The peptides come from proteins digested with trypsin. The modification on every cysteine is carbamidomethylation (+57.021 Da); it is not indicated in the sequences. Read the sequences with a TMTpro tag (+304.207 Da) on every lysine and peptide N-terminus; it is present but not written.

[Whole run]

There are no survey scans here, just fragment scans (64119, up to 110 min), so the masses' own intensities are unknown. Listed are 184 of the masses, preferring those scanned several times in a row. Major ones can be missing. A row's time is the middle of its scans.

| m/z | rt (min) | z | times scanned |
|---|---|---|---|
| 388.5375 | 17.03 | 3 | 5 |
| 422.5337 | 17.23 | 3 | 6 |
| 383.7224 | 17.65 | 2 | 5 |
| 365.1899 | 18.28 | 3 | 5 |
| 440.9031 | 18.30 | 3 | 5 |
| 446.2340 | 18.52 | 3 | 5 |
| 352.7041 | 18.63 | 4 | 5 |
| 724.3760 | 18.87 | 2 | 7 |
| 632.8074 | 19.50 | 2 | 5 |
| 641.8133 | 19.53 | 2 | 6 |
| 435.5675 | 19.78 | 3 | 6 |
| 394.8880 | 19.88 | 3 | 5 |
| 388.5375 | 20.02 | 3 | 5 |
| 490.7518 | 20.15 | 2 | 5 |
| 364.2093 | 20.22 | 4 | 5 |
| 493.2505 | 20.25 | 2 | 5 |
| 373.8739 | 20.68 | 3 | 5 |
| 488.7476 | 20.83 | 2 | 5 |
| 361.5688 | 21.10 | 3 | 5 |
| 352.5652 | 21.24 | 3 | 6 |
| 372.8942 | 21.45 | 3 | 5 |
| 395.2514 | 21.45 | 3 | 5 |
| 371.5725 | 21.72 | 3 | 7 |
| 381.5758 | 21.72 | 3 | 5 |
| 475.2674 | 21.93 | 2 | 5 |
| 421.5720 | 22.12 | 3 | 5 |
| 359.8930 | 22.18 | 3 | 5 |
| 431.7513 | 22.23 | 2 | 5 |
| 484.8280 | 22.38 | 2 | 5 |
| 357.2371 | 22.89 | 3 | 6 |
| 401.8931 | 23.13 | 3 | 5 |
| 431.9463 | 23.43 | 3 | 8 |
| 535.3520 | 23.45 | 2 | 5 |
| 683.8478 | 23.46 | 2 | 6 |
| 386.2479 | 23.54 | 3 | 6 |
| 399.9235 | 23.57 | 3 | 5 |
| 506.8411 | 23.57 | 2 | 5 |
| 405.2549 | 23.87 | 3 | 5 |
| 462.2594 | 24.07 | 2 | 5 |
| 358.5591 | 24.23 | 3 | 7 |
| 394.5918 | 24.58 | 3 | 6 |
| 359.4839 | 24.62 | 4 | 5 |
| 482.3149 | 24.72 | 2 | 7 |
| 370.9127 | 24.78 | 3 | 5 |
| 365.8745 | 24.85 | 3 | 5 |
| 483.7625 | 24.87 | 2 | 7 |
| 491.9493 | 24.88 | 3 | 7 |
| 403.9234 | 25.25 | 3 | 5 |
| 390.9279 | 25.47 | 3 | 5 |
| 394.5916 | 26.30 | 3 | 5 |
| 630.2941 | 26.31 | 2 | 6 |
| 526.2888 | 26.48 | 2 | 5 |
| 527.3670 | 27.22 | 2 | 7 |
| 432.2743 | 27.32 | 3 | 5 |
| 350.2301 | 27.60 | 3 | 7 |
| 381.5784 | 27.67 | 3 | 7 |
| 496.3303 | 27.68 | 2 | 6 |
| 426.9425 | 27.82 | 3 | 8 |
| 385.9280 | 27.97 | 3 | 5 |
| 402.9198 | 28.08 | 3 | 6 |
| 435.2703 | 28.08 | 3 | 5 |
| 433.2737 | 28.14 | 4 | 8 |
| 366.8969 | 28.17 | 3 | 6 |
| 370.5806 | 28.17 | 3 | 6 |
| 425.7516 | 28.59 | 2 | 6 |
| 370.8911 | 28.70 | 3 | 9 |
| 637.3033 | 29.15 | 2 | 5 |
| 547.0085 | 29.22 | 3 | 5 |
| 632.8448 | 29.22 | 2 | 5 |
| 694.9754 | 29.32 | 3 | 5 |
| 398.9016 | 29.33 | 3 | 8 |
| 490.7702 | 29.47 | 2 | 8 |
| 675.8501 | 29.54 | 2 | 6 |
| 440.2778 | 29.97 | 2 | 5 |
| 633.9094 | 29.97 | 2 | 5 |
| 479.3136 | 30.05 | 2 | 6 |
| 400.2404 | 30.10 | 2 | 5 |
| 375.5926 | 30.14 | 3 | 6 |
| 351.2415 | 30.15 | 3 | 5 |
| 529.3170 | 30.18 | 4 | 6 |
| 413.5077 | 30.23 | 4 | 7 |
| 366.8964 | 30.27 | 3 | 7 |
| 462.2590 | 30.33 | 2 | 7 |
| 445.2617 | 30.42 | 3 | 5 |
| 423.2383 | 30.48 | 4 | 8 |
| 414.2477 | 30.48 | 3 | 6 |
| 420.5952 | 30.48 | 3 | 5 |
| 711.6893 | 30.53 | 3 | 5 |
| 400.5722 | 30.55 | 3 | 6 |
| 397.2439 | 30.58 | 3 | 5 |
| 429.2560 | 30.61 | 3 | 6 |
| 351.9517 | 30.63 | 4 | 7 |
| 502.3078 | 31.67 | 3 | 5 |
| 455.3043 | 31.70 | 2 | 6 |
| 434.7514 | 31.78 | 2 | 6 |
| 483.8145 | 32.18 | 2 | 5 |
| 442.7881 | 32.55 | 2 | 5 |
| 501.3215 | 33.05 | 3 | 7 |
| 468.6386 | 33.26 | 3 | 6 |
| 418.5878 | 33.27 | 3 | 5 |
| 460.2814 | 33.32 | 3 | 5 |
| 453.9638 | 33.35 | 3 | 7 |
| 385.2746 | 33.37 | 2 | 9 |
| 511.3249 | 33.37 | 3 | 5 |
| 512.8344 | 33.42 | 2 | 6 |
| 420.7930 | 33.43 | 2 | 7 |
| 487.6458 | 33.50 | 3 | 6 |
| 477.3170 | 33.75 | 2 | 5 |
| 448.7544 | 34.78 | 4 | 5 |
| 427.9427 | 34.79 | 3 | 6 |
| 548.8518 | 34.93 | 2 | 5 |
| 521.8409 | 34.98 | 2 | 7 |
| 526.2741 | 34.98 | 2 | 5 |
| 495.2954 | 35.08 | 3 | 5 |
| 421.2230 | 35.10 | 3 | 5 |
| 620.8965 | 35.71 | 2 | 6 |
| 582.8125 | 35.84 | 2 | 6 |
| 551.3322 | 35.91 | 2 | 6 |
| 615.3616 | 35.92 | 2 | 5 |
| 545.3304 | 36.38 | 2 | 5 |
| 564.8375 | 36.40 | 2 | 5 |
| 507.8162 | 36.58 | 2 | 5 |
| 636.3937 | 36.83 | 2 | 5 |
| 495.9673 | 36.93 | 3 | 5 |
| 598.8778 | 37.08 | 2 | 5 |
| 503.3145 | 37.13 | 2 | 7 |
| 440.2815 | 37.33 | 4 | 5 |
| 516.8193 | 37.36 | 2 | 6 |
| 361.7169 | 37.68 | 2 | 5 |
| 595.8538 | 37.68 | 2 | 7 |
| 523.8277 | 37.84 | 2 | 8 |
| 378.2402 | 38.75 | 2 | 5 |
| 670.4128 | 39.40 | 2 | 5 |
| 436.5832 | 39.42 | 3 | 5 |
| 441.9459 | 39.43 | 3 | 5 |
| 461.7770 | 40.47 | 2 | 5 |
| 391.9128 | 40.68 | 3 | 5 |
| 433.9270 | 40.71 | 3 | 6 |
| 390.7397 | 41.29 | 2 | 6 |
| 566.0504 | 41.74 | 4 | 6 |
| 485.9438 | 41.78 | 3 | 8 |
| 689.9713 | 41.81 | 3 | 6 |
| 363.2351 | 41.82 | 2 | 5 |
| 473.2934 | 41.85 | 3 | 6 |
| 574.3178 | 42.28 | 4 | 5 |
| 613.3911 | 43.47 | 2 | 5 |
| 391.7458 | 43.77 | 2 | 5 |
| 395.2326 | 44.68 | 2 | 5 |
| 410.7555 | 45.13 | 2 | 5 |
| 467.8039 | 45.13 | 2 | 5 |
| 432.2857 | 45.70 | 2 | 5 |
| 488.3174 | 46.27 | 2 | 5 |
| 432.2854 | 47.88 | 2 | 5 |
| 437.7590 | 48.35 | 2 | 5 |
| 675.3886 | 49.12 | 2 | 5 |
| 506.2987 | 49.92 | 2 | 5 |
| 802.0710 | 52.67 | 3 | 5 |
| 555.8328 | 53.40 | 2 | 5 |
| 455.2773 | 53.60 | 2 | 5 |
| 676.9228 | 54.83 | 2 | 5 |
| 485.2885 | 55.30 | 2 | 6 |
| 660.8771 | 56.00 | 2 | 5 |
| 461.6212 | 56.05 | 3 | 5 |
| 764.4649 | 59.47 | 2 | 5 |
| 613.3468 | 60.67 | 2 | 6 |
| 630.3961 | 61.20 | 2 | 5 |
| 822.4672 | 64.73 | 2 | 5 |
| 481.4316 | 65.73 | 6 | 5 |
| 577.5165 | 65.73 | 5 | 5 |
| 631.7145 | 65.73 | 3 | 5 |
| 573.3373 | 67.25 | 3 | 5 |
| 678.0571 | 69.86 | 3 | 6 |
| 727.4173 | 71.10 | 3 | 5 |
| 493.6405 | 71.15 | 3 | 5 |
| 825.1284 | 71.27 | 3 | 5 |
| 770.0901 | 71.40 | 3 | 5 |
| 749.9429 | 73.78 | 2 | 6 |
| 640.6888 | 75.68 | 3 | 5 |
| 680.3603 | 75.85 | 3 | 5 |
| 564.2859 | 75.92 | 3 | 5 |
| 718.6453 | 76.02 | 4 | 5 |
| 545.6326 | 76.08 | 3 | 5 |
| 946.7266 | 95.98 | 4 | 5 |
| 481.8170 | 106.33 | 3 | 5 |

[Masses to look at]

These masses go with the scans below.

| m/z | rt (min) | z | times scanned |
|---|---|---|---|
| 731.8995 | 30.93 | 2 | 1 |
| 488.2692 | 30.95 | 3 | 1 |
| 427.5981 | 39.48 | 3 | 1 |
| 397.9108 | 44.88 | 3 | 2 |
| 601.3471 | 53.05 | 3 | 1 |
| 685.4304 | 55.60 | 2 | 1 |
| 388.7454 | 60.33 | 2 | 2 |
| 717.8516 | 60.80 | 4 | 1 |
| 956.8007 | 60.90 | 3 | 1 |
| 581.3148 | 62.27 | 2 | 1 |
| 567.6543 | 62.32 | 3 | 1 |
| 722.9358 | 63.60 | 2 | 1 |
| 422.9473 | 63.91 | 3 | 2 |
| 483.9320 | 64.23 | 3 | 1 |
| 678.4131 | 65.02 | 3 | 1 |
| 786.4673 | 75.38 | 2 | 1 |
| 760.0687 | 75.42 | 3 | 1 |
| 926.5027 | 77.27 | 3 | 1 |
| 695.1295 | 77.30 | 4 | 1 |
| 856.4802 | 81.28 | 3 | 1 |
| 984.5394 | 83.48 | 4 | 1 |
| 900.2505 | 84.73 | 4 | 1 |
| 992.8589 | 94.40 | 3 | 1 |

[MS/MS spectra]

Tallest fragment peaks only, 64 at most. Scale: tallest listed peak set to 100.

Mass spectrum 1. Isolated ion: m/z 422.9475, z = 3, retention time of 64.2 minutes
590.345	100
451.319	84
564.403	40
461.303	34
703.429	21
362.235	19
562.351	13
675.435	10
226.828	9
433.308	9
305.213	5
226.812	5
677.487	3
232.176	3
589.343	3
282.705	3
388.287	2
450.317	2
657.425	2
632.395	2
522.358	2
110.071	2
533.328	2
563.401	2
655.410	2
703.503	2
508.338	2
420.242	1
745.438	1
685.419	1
Putative peptide: no peptide assigned

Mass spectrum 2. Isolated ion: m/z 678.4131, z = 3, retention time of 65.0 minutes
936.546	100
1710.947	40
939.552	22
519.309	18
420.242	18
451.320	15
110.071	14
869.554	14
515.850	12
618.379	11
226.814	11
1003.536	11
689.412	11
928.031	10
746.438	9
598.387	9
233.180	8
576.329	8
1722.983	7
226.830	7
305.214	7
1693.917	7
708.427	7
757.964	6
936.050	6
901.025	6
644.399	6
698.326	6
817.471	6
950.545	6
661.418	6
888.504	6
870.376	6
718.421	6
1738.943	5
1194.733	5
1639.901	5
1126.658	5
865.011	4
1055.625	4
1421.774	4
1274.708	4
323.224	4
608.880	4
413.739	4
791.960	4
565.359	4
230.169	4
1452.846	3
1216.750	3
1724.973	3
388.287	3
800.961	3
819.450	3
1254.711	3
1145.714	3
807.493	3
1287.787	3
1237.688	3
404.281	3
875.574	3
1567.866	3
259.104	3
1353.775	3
Putative peptide: DVVQAADKFK, almost certain
Peak assignments:
519.309	b2
420.242	b1
451.320	y1
515.850	y3++
618.379	b3
1003.536	b7
746.438	b4
598.387	y2
305.214	whole tag
708.427	y7++
757.964	y8++
644.399	y6++
817.471	b5
888.504	b6
718.421	b8++
608.880	y5++
791.960	b9++
1216.750	y5
1145.714	y4
807.493	y9++
1287.787	y6

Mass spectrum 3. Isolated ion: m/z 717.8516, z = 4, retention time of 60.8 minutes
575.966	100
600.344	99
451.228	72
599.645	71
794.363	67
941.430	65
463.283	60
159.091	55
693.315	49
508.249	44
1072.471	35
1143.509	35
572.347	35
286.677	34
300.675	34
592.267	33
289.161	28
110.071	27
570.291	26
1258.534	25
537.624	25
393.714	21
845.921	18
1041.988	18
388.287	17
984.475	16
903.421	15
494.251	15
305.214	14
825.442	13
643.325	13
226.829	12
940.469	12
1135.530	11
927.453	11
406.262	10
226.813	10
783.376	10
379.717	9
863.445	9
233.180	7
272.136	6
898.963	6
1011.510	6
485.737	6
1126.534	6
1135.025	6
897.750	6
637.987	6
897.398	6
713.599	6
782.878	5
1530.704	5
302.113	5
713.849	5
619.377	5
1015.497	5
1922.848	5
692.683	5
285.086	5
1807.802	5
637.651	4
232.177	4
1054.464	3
Putative peptide: TGHWDNYKDAMFTTSSENR, almost certain
Peak assignments:
575.966	b9+++
600.344	b3
451.228	b5++
599.645	b10+++
794.363	y7
941.430	y8
463.283	b2
159.091	imm. W
693.315	y6
508.249	b6++
1072.471	y9
1143.509	y10
572.347	a3
300.675	b3++
592.267	y5
289.161	y2
110.071	imm. H
1258.534	y11
537.624	b8+++
393.714	b4++
845.921	y12++
1041.988	y15++
984.475	y14++
305.214	whole tag
825.442	internal-DNYK
643.325	b11+++
1135.530	y16++ isotope
927.453	y13++
406.262	b1
863.445	b9++
272.136	y2-NH3
898.963	b10++
1135.025	y16++
713.599	precursor-NH3++++
302.113	internal-WD
713.849	precursor-NH3++++ isotope
619.377	internal-KDA
1015.497	b6
1054.464	y9-H2O

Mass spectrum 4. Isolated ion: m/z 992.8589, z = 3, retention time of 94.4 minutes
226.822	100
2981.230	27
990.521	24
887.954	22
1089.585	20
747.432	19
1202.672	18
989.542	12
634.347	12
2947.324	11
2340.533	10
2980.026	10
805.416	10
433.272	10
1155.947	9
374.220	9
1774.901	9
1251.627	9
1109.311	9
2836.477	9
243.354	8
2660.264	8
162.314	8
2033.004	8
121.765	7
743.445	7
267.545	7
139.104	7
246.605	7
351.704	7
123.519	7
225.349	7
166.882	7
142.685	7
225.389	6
Putative peptide: QSNLENVLPPITDFDAIFIPDSAR, highly likely
Peak assignments:
990.521	b6
887.954	y16++
1089.585	b7
747.432	b4
1202.672	b8
989.542	y9
634.347	b3
805.416	y7
433.272	b1
1774.901	y16
1251.627	y11

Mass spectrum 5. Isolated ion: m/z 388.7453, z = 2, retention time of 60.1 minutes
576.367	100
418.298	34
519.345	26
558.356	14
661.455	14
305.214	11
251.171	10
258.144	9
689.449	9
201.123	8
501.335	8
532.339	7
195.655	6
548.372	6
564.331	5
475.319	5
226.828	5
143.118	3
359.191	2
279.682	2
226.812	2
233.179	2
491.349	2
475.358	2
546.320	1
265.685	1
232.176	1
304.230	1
Putative peptide: no peptide assigned

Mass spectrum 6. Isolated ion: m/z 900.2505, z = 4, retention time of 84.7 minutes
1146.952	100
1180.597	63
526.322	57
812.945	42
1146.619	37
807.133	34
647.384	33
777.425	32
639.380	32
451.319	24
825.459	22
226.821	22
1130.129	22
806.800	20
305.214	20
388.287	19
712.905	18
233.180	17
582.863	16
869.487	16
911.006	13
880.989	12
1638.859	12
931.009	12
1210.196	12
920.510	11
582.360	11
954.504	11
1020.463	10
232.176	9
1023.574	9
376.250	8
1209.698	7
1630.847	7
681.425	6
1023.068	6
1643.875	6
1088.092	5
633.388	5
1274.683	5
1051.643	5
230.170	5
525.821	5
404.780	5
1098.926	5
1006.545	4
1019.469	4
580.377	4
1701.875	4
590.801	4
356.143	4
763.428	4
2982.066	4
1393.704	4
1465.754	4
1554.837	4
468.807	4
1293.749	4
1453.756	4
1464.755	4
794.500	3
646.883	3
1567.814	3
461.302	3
Putative peptide: AKQDLEMEALTFKPEEWGMK, almost certain
Peak assignments:
1180.597	y7
526.322	b4++
812.945	b9++
807.133	b13+++ isotope
647.384	b6++
777.425	b8++
639.380	y3
451.319	y1
825.459	y4
806.800	b13+++
305.214	whole tag
712.905	b7++
582.863	b5++
869.487	b10++
911.006	b11-H2O++
931.009	y10++
1210.196	b13++ isotope
582.360	y2
954.504	y5
1023.574	y12++ isotope
376.250	b1
1209.698	b13++
681.425	internal-TFK
1023.068	y12++
1051.643	b4
404.780	b2++
580.377	internal-FK
590.801	y7++
356.143	internal-PEE
468.807	b3++

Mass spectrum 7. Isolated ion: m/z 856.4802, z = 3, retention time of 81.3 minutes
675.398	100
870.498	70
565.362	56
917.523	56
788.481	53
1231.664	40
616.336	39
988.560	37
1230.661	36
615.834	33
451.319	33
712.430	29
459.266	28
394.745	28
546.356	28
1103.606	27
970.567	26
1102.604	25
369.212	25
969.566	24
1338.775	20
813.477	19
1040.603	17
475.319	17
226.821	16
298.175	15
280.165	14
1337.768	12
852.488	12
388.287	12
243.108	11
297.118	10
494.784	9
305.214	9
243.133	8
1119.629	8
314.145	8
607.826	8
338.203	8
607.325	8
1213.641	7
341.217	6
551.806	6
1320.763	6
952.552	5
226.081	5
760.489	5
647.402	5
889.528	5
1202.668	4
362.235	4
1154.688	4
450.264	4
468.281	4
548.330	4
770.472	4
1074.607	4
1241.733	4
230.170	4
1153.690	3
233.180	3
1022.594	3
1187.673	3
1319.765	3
Putative peptide: GLAELEANQPSLAVGTFNK, almost certain
Peak assignments:
675.398	b4
870.498	y5
565.362	y2
917.523	b6
788.481	b5
1231.664	b9 isotope
988.560	b7
1230.661	b9
451.319	y1
712.430	y3
546.356	b3
1103.606	y18++
970.567	y6 isotope
1102.604	b8
369.212	internal-PSLA
969.566	y6
1338.775	y10 isotope
813.477	y4
1040.603	y7
475.319	b2
298.175	internal-PSL
280.165	internal-PSL-H2O
1337.768	y10
852.488	y5-H2O
243.108	internal-NQ
305.214	whole tag
243.133	internal-EL
314.145	internal-ANQ
1213.641	b9-NH3
341.217	internal-LAVG
760.489	a5
647.402	a4
889.528	a6
1202.668	a9
362.235	b1
1154.688	y8 isotope
468.281	internal-PSLAV
548.330	y2-NH3
770.472	b5-H2O
1074.607	a8
1153.690	y8
1022.594	y7-H2O
1319.765	y10-H2O

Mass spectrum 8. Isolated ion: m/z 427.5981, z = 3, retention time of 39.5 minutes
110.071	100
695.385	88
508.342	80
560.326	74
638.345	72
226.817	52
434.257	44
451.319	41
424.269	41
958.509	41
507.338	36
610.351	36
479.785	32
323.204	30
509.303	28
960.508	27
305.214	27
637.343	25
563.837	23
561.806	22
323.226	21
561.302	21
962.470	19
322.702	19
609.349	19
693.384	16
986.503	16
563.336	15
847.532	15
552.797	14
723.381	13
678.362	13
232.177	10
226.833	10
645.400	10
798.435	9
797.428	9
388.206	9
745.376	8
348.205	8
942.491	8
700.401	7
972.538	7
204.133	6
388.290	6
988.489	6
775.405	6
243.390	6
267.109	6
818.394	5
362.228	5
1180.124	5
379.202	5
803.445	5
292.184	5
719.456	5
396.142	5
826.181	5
Putative peptide: VSPGQGK, about even
Peak assignments:
508.342	y2
451.319	y1
305.214	whole tag
645.400	b4

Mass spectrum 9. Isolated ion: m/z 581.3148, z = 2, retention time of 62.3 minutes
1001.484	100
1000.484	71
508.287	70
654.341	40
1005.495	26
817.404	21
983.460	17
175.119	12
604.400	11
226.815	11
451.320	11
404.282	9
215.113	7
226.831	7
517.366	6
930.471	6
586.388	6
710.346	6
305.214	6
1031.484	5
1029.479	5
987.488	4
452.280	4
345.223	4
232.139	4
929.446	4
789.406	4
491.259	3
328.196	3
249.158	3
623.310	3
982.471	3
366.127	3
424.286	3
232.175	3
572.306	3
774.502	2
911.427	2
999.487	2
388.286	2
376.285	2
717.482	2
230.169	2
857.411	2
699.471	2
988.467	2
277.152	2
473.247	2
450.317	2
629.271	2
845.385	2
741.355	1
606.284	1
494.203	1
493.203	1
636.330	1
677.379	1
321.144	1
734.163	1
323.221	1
Putative peptide: FSDYLGR, almost certain
Peak assignments:
508.287	y4
654.341	b3
817.404	b4
175.119	y1
215.113	y2-NH3
710.346	y6
305.214	whole tag
452.280	b1
345.223	y3
232.139	y2
789.406	a4
491.259	y4-NH3
328.196	y3-NH3
623.310	y5
366.127	internal-SDY
424.286	a1
572.306	precursor-H2O++
606.284	y5-NH3
636.330	b3-H2O

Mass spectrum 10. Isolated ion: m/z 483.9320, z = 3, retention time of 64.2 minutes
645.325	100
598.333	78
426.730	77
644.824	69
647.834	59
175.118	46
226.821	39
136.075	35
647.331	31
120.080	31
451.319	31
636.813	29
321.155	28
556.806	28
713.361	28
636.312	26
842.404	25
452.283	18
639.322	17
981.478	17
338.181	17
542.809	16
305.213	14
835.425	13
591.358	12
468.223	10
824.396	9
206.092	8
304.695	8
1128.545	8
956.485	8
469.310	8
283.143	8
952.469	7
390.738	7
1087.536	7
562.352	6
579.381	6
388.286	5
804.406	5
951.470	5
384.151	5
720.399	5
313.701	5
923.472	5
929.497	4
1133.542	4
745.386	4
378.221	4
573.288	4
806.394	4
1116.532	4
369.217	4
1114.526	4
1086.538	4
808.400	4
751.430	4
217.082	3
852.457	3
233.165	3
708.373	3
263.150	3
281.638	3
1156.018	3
Putative peptide: FREDLFYR, almost certain
Peak assignments:
598.333	y4
426.730	b4++
175.118	y1
136.075	imm. Y
120.080	imm. F
321.155	y2-NH3
556.806	b6++
713.361	y5
842.404	y6
452.283	b1
981.478	y7-NH3
338.181	y2
305.213	whole tag
835.425	b4-NH3
591.358	b2-NH3
468.223	y3-NH3
824.396	y6-H2O
304.695	b2++
720.399	b3-NH3
369.217	b3++
852.457	b4

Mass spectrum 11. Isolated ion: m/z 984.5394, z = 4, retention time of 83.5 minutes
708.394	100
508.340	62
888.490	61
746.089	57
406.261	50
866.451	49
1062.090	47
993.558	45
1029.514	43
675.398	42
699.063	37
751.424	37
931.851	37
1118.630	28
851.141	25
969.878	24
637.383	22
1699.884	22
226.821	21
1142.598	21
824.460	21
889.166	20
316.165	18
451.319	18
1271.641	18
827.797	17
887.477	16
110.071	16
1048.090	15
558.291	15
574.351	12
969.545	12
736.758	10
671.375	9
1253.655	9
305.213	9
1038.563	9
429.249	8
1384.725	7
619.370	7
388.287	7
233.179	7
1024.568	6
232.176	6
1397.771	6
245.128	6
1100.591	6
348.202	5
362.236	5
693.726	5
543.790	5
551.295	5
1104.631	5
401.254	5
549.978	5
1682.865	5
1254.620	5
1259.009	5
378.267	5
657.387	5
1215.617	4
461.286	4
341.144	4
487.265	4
Putative peptide: TPATPDQAEKQPLHIPFAIELYDNEGK, almost certain
Peak assignments:
708.394	b14+++
508.340	y2
888.490	b11++
746.089	b15+++
406.261	b1
866.451	y5
1062.090	b14++
993.558	b13++
1029.514	y6
675.398	b4
751.424	y4
931.851	b20+++
1118.630	b15++
851.141	b18+++
969.878	b21+++ isotope
637.383	y3
1699.884	y12
1142.598	y7
824.460	b10++
316.165	internal-PFA
451.319	y1
1271.641	y8
887.477	b6
110.071	imm. H
558.291	internal-PFAIE
574.351	b3
969.545	b21+++
671.375	internal-PFAIEL
305.213	whole tag
429.249	internal-IPFA
1384.725	y9
619.370	y3-H2O
245.128	internal-PF
348.202	internal-PLH
1682.865	y12-NH3
1254.620	y8-NH3
378.267	a1
657.387	b4-H2O
1215.617	b9
461.286	internal-PLHI
341.144	internal-PDQ

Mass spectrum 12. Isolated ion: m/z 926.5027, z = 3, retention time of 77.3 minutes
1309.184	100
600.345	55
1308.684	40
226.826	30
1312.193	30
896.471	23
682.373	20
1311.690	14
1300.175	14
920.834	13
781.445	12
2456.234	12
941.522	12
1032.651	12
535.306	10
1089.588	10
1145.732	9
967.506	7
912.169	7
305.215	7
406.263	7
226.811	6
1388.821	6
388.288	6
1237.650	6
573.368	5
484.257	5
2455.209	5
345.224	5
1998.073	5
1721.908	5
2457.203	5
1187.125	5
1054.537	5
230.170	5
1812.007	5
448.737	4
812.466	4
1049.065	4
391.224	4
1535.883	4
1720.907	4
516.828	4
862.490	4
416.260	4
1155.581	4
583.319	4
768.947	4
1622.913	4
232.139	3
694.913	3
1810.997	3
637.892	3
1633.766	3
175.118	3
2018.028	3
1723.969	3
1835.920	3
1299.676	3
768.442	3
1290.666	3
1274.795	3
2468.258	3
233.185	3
Putative peptide: TEFVDASTSFNELKPSALGR, almost certain
Peak assignments:
600.345	y6
896.471	b5
682.373	b3
920.834	precursor-NH3+++
781.445	b4
941.522	y15++
1032.651	y7
535.306	b2
1089.588	b14++
1145.732	y8
967.506	b6
305.215	whole tag
406.263	b1
1388.821	y10
573.368	y8++
345.224	y3
1054.537	b7
1812.007	y14 isotope
1535.883	y11
516.828	y7++
862.490	y13++
416.260	y4
1155.581	b8
583.319	y6-NH3
768.947	y11++ isotope
1622.913	y12
232.139	y2
694.913	y10++
1810.997	y14
637.892	y9++
175.118	y1
1723.969	y13
768.442	y11++
1274.795	y9

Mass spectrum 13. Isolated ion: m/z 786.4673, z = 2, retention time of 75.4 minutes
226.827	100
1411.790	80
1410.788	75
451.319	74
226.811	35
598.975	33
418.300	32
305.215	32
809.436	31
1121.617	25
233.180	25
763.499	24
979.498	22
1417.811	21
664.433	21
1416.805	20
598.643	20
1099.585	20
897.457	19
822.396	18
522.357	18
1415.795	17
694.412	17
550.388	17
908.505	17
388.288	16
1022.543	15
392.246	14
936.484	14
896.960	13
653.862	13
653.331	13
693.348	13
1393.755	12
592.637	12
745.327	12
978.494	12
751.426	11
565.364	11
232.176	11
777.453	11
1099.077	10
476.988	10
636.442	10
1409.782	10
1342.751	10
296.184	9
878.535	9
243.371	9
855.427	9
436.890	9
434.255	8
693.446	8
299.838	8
Putative peptide: LFEDVNVK, almost certain
Peak assignments:
451.319	y1
418.300	b1
305.215	whole tag
809.436	b4
1121.617	b7
763.499	y4
664.433	y3
694.412	b3
550.388	y2
908.505	b5
1022.543	b6
565.364	b2
777.453	precursor-H2O++
878.535	y5

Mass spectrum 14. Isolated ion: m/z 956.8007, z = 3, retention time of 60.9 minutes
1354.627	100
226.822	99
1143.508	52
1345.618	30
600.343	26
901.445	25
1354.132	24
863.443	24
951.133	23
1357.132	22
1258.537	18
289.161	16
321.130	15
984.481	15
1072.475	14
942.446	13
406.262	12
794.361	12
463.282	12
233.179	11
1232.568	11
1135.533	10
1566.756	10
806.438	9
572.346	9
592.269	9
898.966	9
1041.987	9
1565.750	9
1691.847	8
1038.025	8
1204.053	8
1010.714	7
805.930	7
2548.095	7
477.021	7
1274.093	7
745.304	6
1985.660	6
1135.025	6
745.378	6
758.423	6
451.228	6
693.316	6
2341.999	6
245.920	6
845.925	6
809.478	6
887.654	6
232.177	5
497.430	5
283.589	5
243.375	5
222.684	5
The same neutral mass as scan 3, in a different charge state and at about the same time. The peaks in common include that scan's y7, y9, y10, y11, y12++, y14++, y15++ and y16++.
Putative peptide: TGHWDNYKDAMFTTSSENR, almost certain
Peak assignments:
1143.508	y10
600.343	b3
901.445	b5
863.443	b9++
951.133	precursor-NH3+++
1258.537	y11
289.161	y2
984.481	y14++
1072.475	y9
406.262	b1
794.361	y7
463.282	b2
1135.533	y16++ isotope
806.438	b8++ isotope
572.346	a3
592.269	y5
898.966	b10++
1041.987	y15++
1038.025	b12++
805.930	b8++
1135.025	y16++
451.228	b5++
693.316	y6
845.925	y12++

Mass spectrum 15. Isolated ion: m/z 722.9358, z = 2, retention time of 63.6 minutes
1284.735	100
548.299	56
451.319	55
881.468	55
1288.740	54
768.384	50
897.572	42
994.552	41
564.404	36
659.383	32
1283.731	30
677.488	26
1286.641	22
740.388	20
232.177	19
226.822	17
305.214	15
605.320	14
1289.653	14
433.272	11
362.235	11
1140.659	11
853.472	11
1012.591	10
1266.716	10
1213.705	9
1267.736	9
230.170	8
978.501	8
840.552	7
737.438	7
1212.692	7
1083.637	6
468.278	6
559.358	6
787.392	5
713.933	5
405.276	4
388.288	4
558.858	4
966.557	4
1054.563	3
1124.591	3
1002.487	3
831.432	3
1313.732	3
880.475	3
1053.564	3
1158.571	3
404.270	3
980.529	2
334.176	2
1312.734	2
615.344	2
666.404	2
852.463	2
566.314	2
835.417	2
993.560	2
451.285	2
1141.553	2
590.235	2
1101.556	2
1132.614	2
Putative peptide: GADGYLLK, almost certain
Peak assignments:
548.299	b3
451.319	y1
881.468	b6
768.384	b5
897.572	y5
994.552	b7
564.404	y2
677.488	y3
740.388	a5
305.214	whole tag
605.320	b4
433.272	b2
362.235	b1
853.472	a6
1012.591	y6
840.552	y4
1083.637	y7
713.933	precursor-H2O++
405.276	a2
966.557	a7
334.176	internal-GYL
Likely also present: YFGDGTGVGLR, charge 2, m/z 723.39; its peaks: b2 615.344, y7 659.383, b4 787.392, y9 831.432, y10 978.501, b7 1002.487, b8 1101.556, b9 1158.571

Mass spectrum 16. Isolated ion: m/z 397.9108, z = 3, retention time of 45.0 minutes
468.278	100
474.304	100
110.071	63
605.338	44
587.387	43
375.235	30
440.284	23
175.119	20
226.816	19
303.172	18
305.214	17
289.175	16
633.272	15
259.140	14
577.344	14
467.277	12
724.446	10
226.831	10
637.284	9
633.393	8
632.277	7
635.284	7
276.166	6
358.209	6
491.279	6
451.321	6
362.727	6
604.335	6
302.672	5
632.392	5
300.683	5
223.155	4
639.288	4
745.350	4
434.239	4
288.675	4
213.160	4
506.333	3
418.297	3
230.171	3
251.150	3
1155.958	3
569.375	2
Putative peptide: YHIVVTR, almost certain
Peak assignments:
468.278	b1
474.304	y4
110.071	imm. H
605.338	b2
587.387	y5
375.235	y3
440.284	a1
175.119	y1
303.172	b2++
305.214	whole tag
259.140	y2-NH3
577.344	a2
724.446	y6
276.166	y2
358.209	y3-NH3
362.727	y6++
223.155	internal-HI-CO
213.160	internal-IV
251.150	internal-HI
569.375	y5-H2O

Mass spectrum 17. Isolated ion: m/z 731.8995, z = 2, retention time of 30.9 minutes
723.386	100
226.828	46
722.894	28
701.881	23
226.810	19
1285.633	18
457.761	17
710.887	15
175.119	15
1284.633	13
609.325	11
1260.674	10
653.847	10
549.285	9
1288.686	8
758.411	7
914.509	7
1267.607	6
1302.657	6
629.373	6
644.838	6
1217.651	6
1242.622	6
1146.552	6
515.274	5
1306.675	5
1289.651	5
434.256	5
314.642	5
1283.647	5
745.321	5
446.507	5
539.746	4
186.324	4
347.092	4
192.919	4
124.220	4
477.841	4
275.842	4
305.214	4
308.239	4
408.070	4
Putative peptide: EDREAQLAAR, almost certain
Peak assignments:
723.386	precursor-NH3++
722.894	precursor-H2O++
457.761	y8++
175.119	y1
609.325	b8++
549.285	b2
1288.686	b9
758.411	y7
914.509	y8
629.373	y6
644.838	b9++
1217.651	b8
515.274	y9++
434.256	b1
305.214	whole tag

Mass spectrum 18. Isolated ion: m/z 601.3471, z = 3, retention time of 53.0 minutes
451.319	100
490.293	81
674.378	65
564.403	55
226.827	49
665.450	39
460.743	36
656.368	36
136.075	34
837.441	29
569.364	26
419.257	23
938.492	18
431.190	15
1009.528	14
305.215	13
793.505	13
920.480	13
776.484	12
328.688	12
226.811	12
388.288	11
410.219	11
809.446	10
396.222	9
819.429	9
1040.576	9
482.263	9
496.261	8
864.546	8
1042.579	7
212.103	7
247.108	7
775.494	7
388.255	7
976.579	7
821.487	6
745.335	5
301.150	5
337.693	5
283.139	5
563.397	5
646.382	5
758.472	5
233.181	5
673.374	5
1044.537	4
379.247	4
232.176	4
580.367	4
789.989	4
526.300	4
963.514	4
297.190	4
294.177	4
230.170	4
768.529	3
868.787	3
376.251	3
Putative peptide: NAPSYTAQTLK, almost certain
Peak assignments:
451.319	y1
490.293	b2
674.378	b4
564.403	y2
665.450	y3
656.368	b4-H2O
136.075	imm. Y
837.441	b5
419.257	b1
938.492	b6
1009.528	b7
305.215	whole tag
793.505	y4
920.480	b6-H2O
776.484	y4-NH3
809.446	a5
819.429	b5-H2O
864.546	y5
775.494	y4-H2O
388.255	y4-H2O++
301.150	internal-TAQ
283.139	internal-TAQ-H2O
646.382	a4

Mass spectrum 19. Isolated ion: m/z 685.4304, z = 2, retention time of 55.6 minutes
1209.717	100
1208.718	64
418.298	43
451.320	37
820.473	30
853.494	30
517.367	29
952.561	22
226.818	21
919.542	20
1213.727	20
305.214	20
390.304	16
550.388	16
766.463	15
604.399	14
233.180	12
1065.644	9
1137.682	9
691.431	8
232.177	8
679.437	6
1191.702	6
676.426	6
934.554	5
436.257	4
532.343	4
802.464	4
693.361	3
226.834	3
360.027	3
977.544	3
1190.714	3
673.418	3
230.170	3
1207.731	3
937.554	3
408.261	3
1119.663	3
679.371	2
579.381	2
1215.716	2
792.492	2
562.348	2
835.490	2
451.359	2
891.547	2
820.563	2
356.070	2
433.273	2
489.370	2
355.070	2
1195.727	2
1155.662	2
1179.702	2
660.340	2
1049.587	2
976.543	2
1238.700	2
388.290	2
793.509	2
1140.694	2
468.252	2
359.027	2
Putative peptide: LVSSEVK, almost certain
Peak assignments:
418.298	b1
451.320	y1
820.473	b5
853.494	y5
517.367	b2
952.561	y6
919.542	b6
305.214	whole tag
390.304	a1
550.388	y2
766.463	y4
604.399	b3
691.431	b4
679.437	y3
676.426	precursor-H2O++
934.554	y6-H2O
802.464	b5-H2O
673.418	b4-H2O
835.490	y5-H2O
891.547	a6
489.370	a2

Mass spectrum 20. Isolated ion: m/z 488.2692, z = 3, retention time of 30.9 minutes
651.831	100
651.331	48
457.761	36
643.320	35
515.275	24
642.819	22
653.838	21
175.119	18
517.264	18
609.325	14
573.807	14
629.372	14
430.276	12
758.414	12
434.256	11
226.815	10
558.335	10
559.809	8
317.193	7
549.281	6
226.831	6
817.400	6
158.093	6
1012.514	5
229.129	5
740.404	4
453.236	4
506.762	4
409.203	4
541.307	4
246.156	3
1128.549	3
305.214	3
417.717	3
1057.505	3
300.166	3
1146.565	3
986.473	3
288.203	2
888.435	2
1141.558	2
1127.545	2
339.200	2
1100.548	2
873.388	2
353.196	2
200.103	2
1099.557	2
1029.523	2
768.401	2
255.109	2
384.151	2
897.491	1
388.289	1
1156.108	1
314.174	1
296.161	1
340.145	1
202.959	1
The same neutral mass as scan 17, at another charge and at about the same time. Shared peaks include scan 17's b1, b2, b8++, y1, y6, y7, y8++ and y9++.
Putative peptide: EDREAQLAAR, almost certain
Peak assignments:
457.761	y8++
515.275	y9++
175.119	y1
517.264	b6++
609.325	b8++
573.807	b7++
629.372	y6
430.276	y4
758.414	y7
434.256	b1
558.335	y5
317.193	y3
549.281	b2
817.400	b4-NH3
158.093	y1-NH3
1012.514	y9-NH3
229.129	y2-NH3
740.404	y7-H2O
453.236	b5++
506.762	y9-NH3++
409.203	b4-NH3++
541.307	y5-NH3
246.156	y2
305.214	whole tag
417.717	b4++
300.166	y3-NH3
888.435	b5-NH3
353.196	b3++
200.103	internal-AQ
897.491	y8-NH3

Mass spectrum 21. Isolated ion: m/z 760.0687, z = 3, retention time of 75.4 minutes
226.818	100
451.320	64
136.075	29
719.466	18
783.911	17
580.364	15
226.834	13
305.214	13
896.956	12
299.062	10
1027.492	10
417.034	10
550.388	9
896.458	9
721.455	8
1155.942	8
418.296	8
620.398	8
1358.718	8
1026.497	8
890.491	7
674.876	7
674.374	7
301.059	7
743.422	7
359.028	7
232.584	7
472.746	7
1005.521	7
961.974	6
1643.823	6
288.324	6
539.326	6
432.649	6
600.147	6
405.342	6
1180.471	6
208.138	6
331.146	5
Putative peptide: TITVYGGNYDFYEK, highly likely
Peak assignments:
451.320	y1
136.075	imm. Y
719.466	b4
580.364	y2
305.214	whole tag
620.398	b3
890.491	y4
743.422	y3
1005.521	y5

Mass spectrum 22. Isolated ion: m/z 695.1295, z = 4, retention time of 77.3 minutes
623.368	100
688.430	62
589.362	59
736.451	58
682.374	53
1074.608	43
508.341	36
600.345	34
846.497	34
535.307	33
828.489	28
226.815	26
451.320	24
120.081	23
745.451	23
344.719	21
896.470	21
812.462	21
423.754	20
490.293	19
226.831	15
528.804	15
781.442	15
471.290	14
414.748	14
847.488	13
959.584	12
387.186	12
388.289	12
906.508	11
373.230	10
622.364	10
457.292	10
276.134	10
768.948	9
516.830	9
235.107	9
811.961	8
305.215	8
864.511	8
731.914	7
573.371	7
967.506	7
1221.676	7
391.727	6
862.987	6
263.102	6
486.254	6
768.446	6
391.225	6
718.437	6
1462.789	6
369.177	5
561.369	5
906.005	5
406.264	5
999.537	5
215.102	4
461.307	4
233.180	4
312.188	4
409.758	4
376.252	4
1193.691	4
Same neutral mass as scan 12, in a different charge state and at about the same time. Recurring here: scan 12's b3, b4, b5, b6, y6, y7++, y8++ and y11++.
Putative peptide: TEFVDASTSFNELKPSALGR, almost certain
Peak assignments:
688.430	internal-KPSA
682.374	b3
600.345	y6
535.307	b2
120.081	imm. F
896.470	b5
781.442	b4
768.948	y11++ isotope
516.830	y7++
811.961	y12++
305.215	whole tag
573.371	y8++
967.506	b6
768.446	y11++
906.005	y14++
406.264	b1

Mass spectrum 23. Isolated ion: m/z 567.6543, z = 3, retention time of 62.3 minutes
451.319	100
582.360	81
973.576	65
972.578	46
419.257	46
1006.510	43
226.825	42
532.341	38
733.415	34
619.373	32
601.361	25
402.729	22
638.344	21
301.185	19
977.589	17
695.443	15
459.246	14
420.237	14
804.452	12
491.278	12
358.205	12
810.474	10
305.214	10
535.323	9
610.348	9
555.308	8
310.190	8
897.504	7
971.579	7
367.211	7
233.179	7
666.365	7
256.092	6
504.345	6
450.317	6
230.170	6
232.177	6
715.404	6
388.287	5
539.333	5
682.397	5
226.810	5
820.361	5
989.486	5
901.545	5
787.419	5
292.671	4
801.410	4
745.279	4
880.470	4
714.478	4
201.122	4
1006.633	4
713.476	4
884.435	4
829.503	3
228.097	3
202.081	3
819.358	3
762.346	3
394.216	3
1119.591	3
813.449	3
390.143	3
Putative peptide: NLSNASDLMK, almost certain
Peak assignments:
451.319	y1
582.360	y2
419.257	b1
1006.510	b7
532.341	b2
733.415	b4
619.373	b3
601.361	b3-H2O
695.443	y3
804.452	b5
810.474	y4
305.214	whole tag
897.504	y5
504.345	a2
715.404	b4-H2O
989.486	b7-NH3
787.419	b5-NH3
880.470	y5-NH3
201.122	internal-LS
202.081	internal-SN
1119.591	b8

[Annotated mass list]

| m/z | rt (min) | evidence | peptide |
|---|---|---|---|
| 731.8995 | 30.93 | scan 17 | EDREAQLAAR |
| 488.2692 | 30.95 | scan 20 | EDREAQLAAR |
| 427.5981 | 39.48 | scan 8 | VSPGQGK (only a guess) |
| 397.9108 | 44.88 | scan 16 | YHIVVTR |
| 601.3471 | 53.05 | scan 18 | NAPSYTAQTLK |
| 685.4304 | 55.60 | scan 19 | LVSSEVK |
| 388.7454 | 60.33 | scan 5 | no label |
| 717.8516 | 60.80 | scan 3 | TGHWDNYKDAMFTTSSENR |
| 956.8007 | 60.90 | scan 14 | TGHWDNYKDAMFTTSSENR |
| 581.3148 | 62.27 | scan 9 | FSDYLGR |
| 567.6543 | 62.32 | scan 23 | NLSNASDLMK |
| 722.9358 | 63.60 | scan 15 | GADGYLLK |
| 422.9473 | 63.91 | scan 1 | no label |
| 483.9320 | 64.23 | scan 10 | FREDLFYR |
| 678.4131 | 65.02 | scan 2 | DVVQAADKFK |
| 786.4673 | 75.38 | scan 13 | LFEDVNVK |
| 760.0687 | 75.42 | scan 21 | TITVYGGNYDFYEK |
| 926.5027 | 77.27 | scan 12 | TEFVDASTSFNELKPSALGR |
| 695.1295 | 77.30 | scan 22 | TEFVDASTSFNELKPSALGR |
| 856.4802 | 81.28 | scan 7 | GLAELEANQPSLAVGTFNK |
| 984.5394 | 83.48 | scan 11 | TPATPDQAEKQPLHIPFAIELYDNEGK |
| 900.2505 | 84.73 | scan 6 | AKQDLEMEALTFKPEEWGMK |
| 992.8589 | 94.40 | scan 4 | QSNLENVLPPITDFDAIFIPDSAR |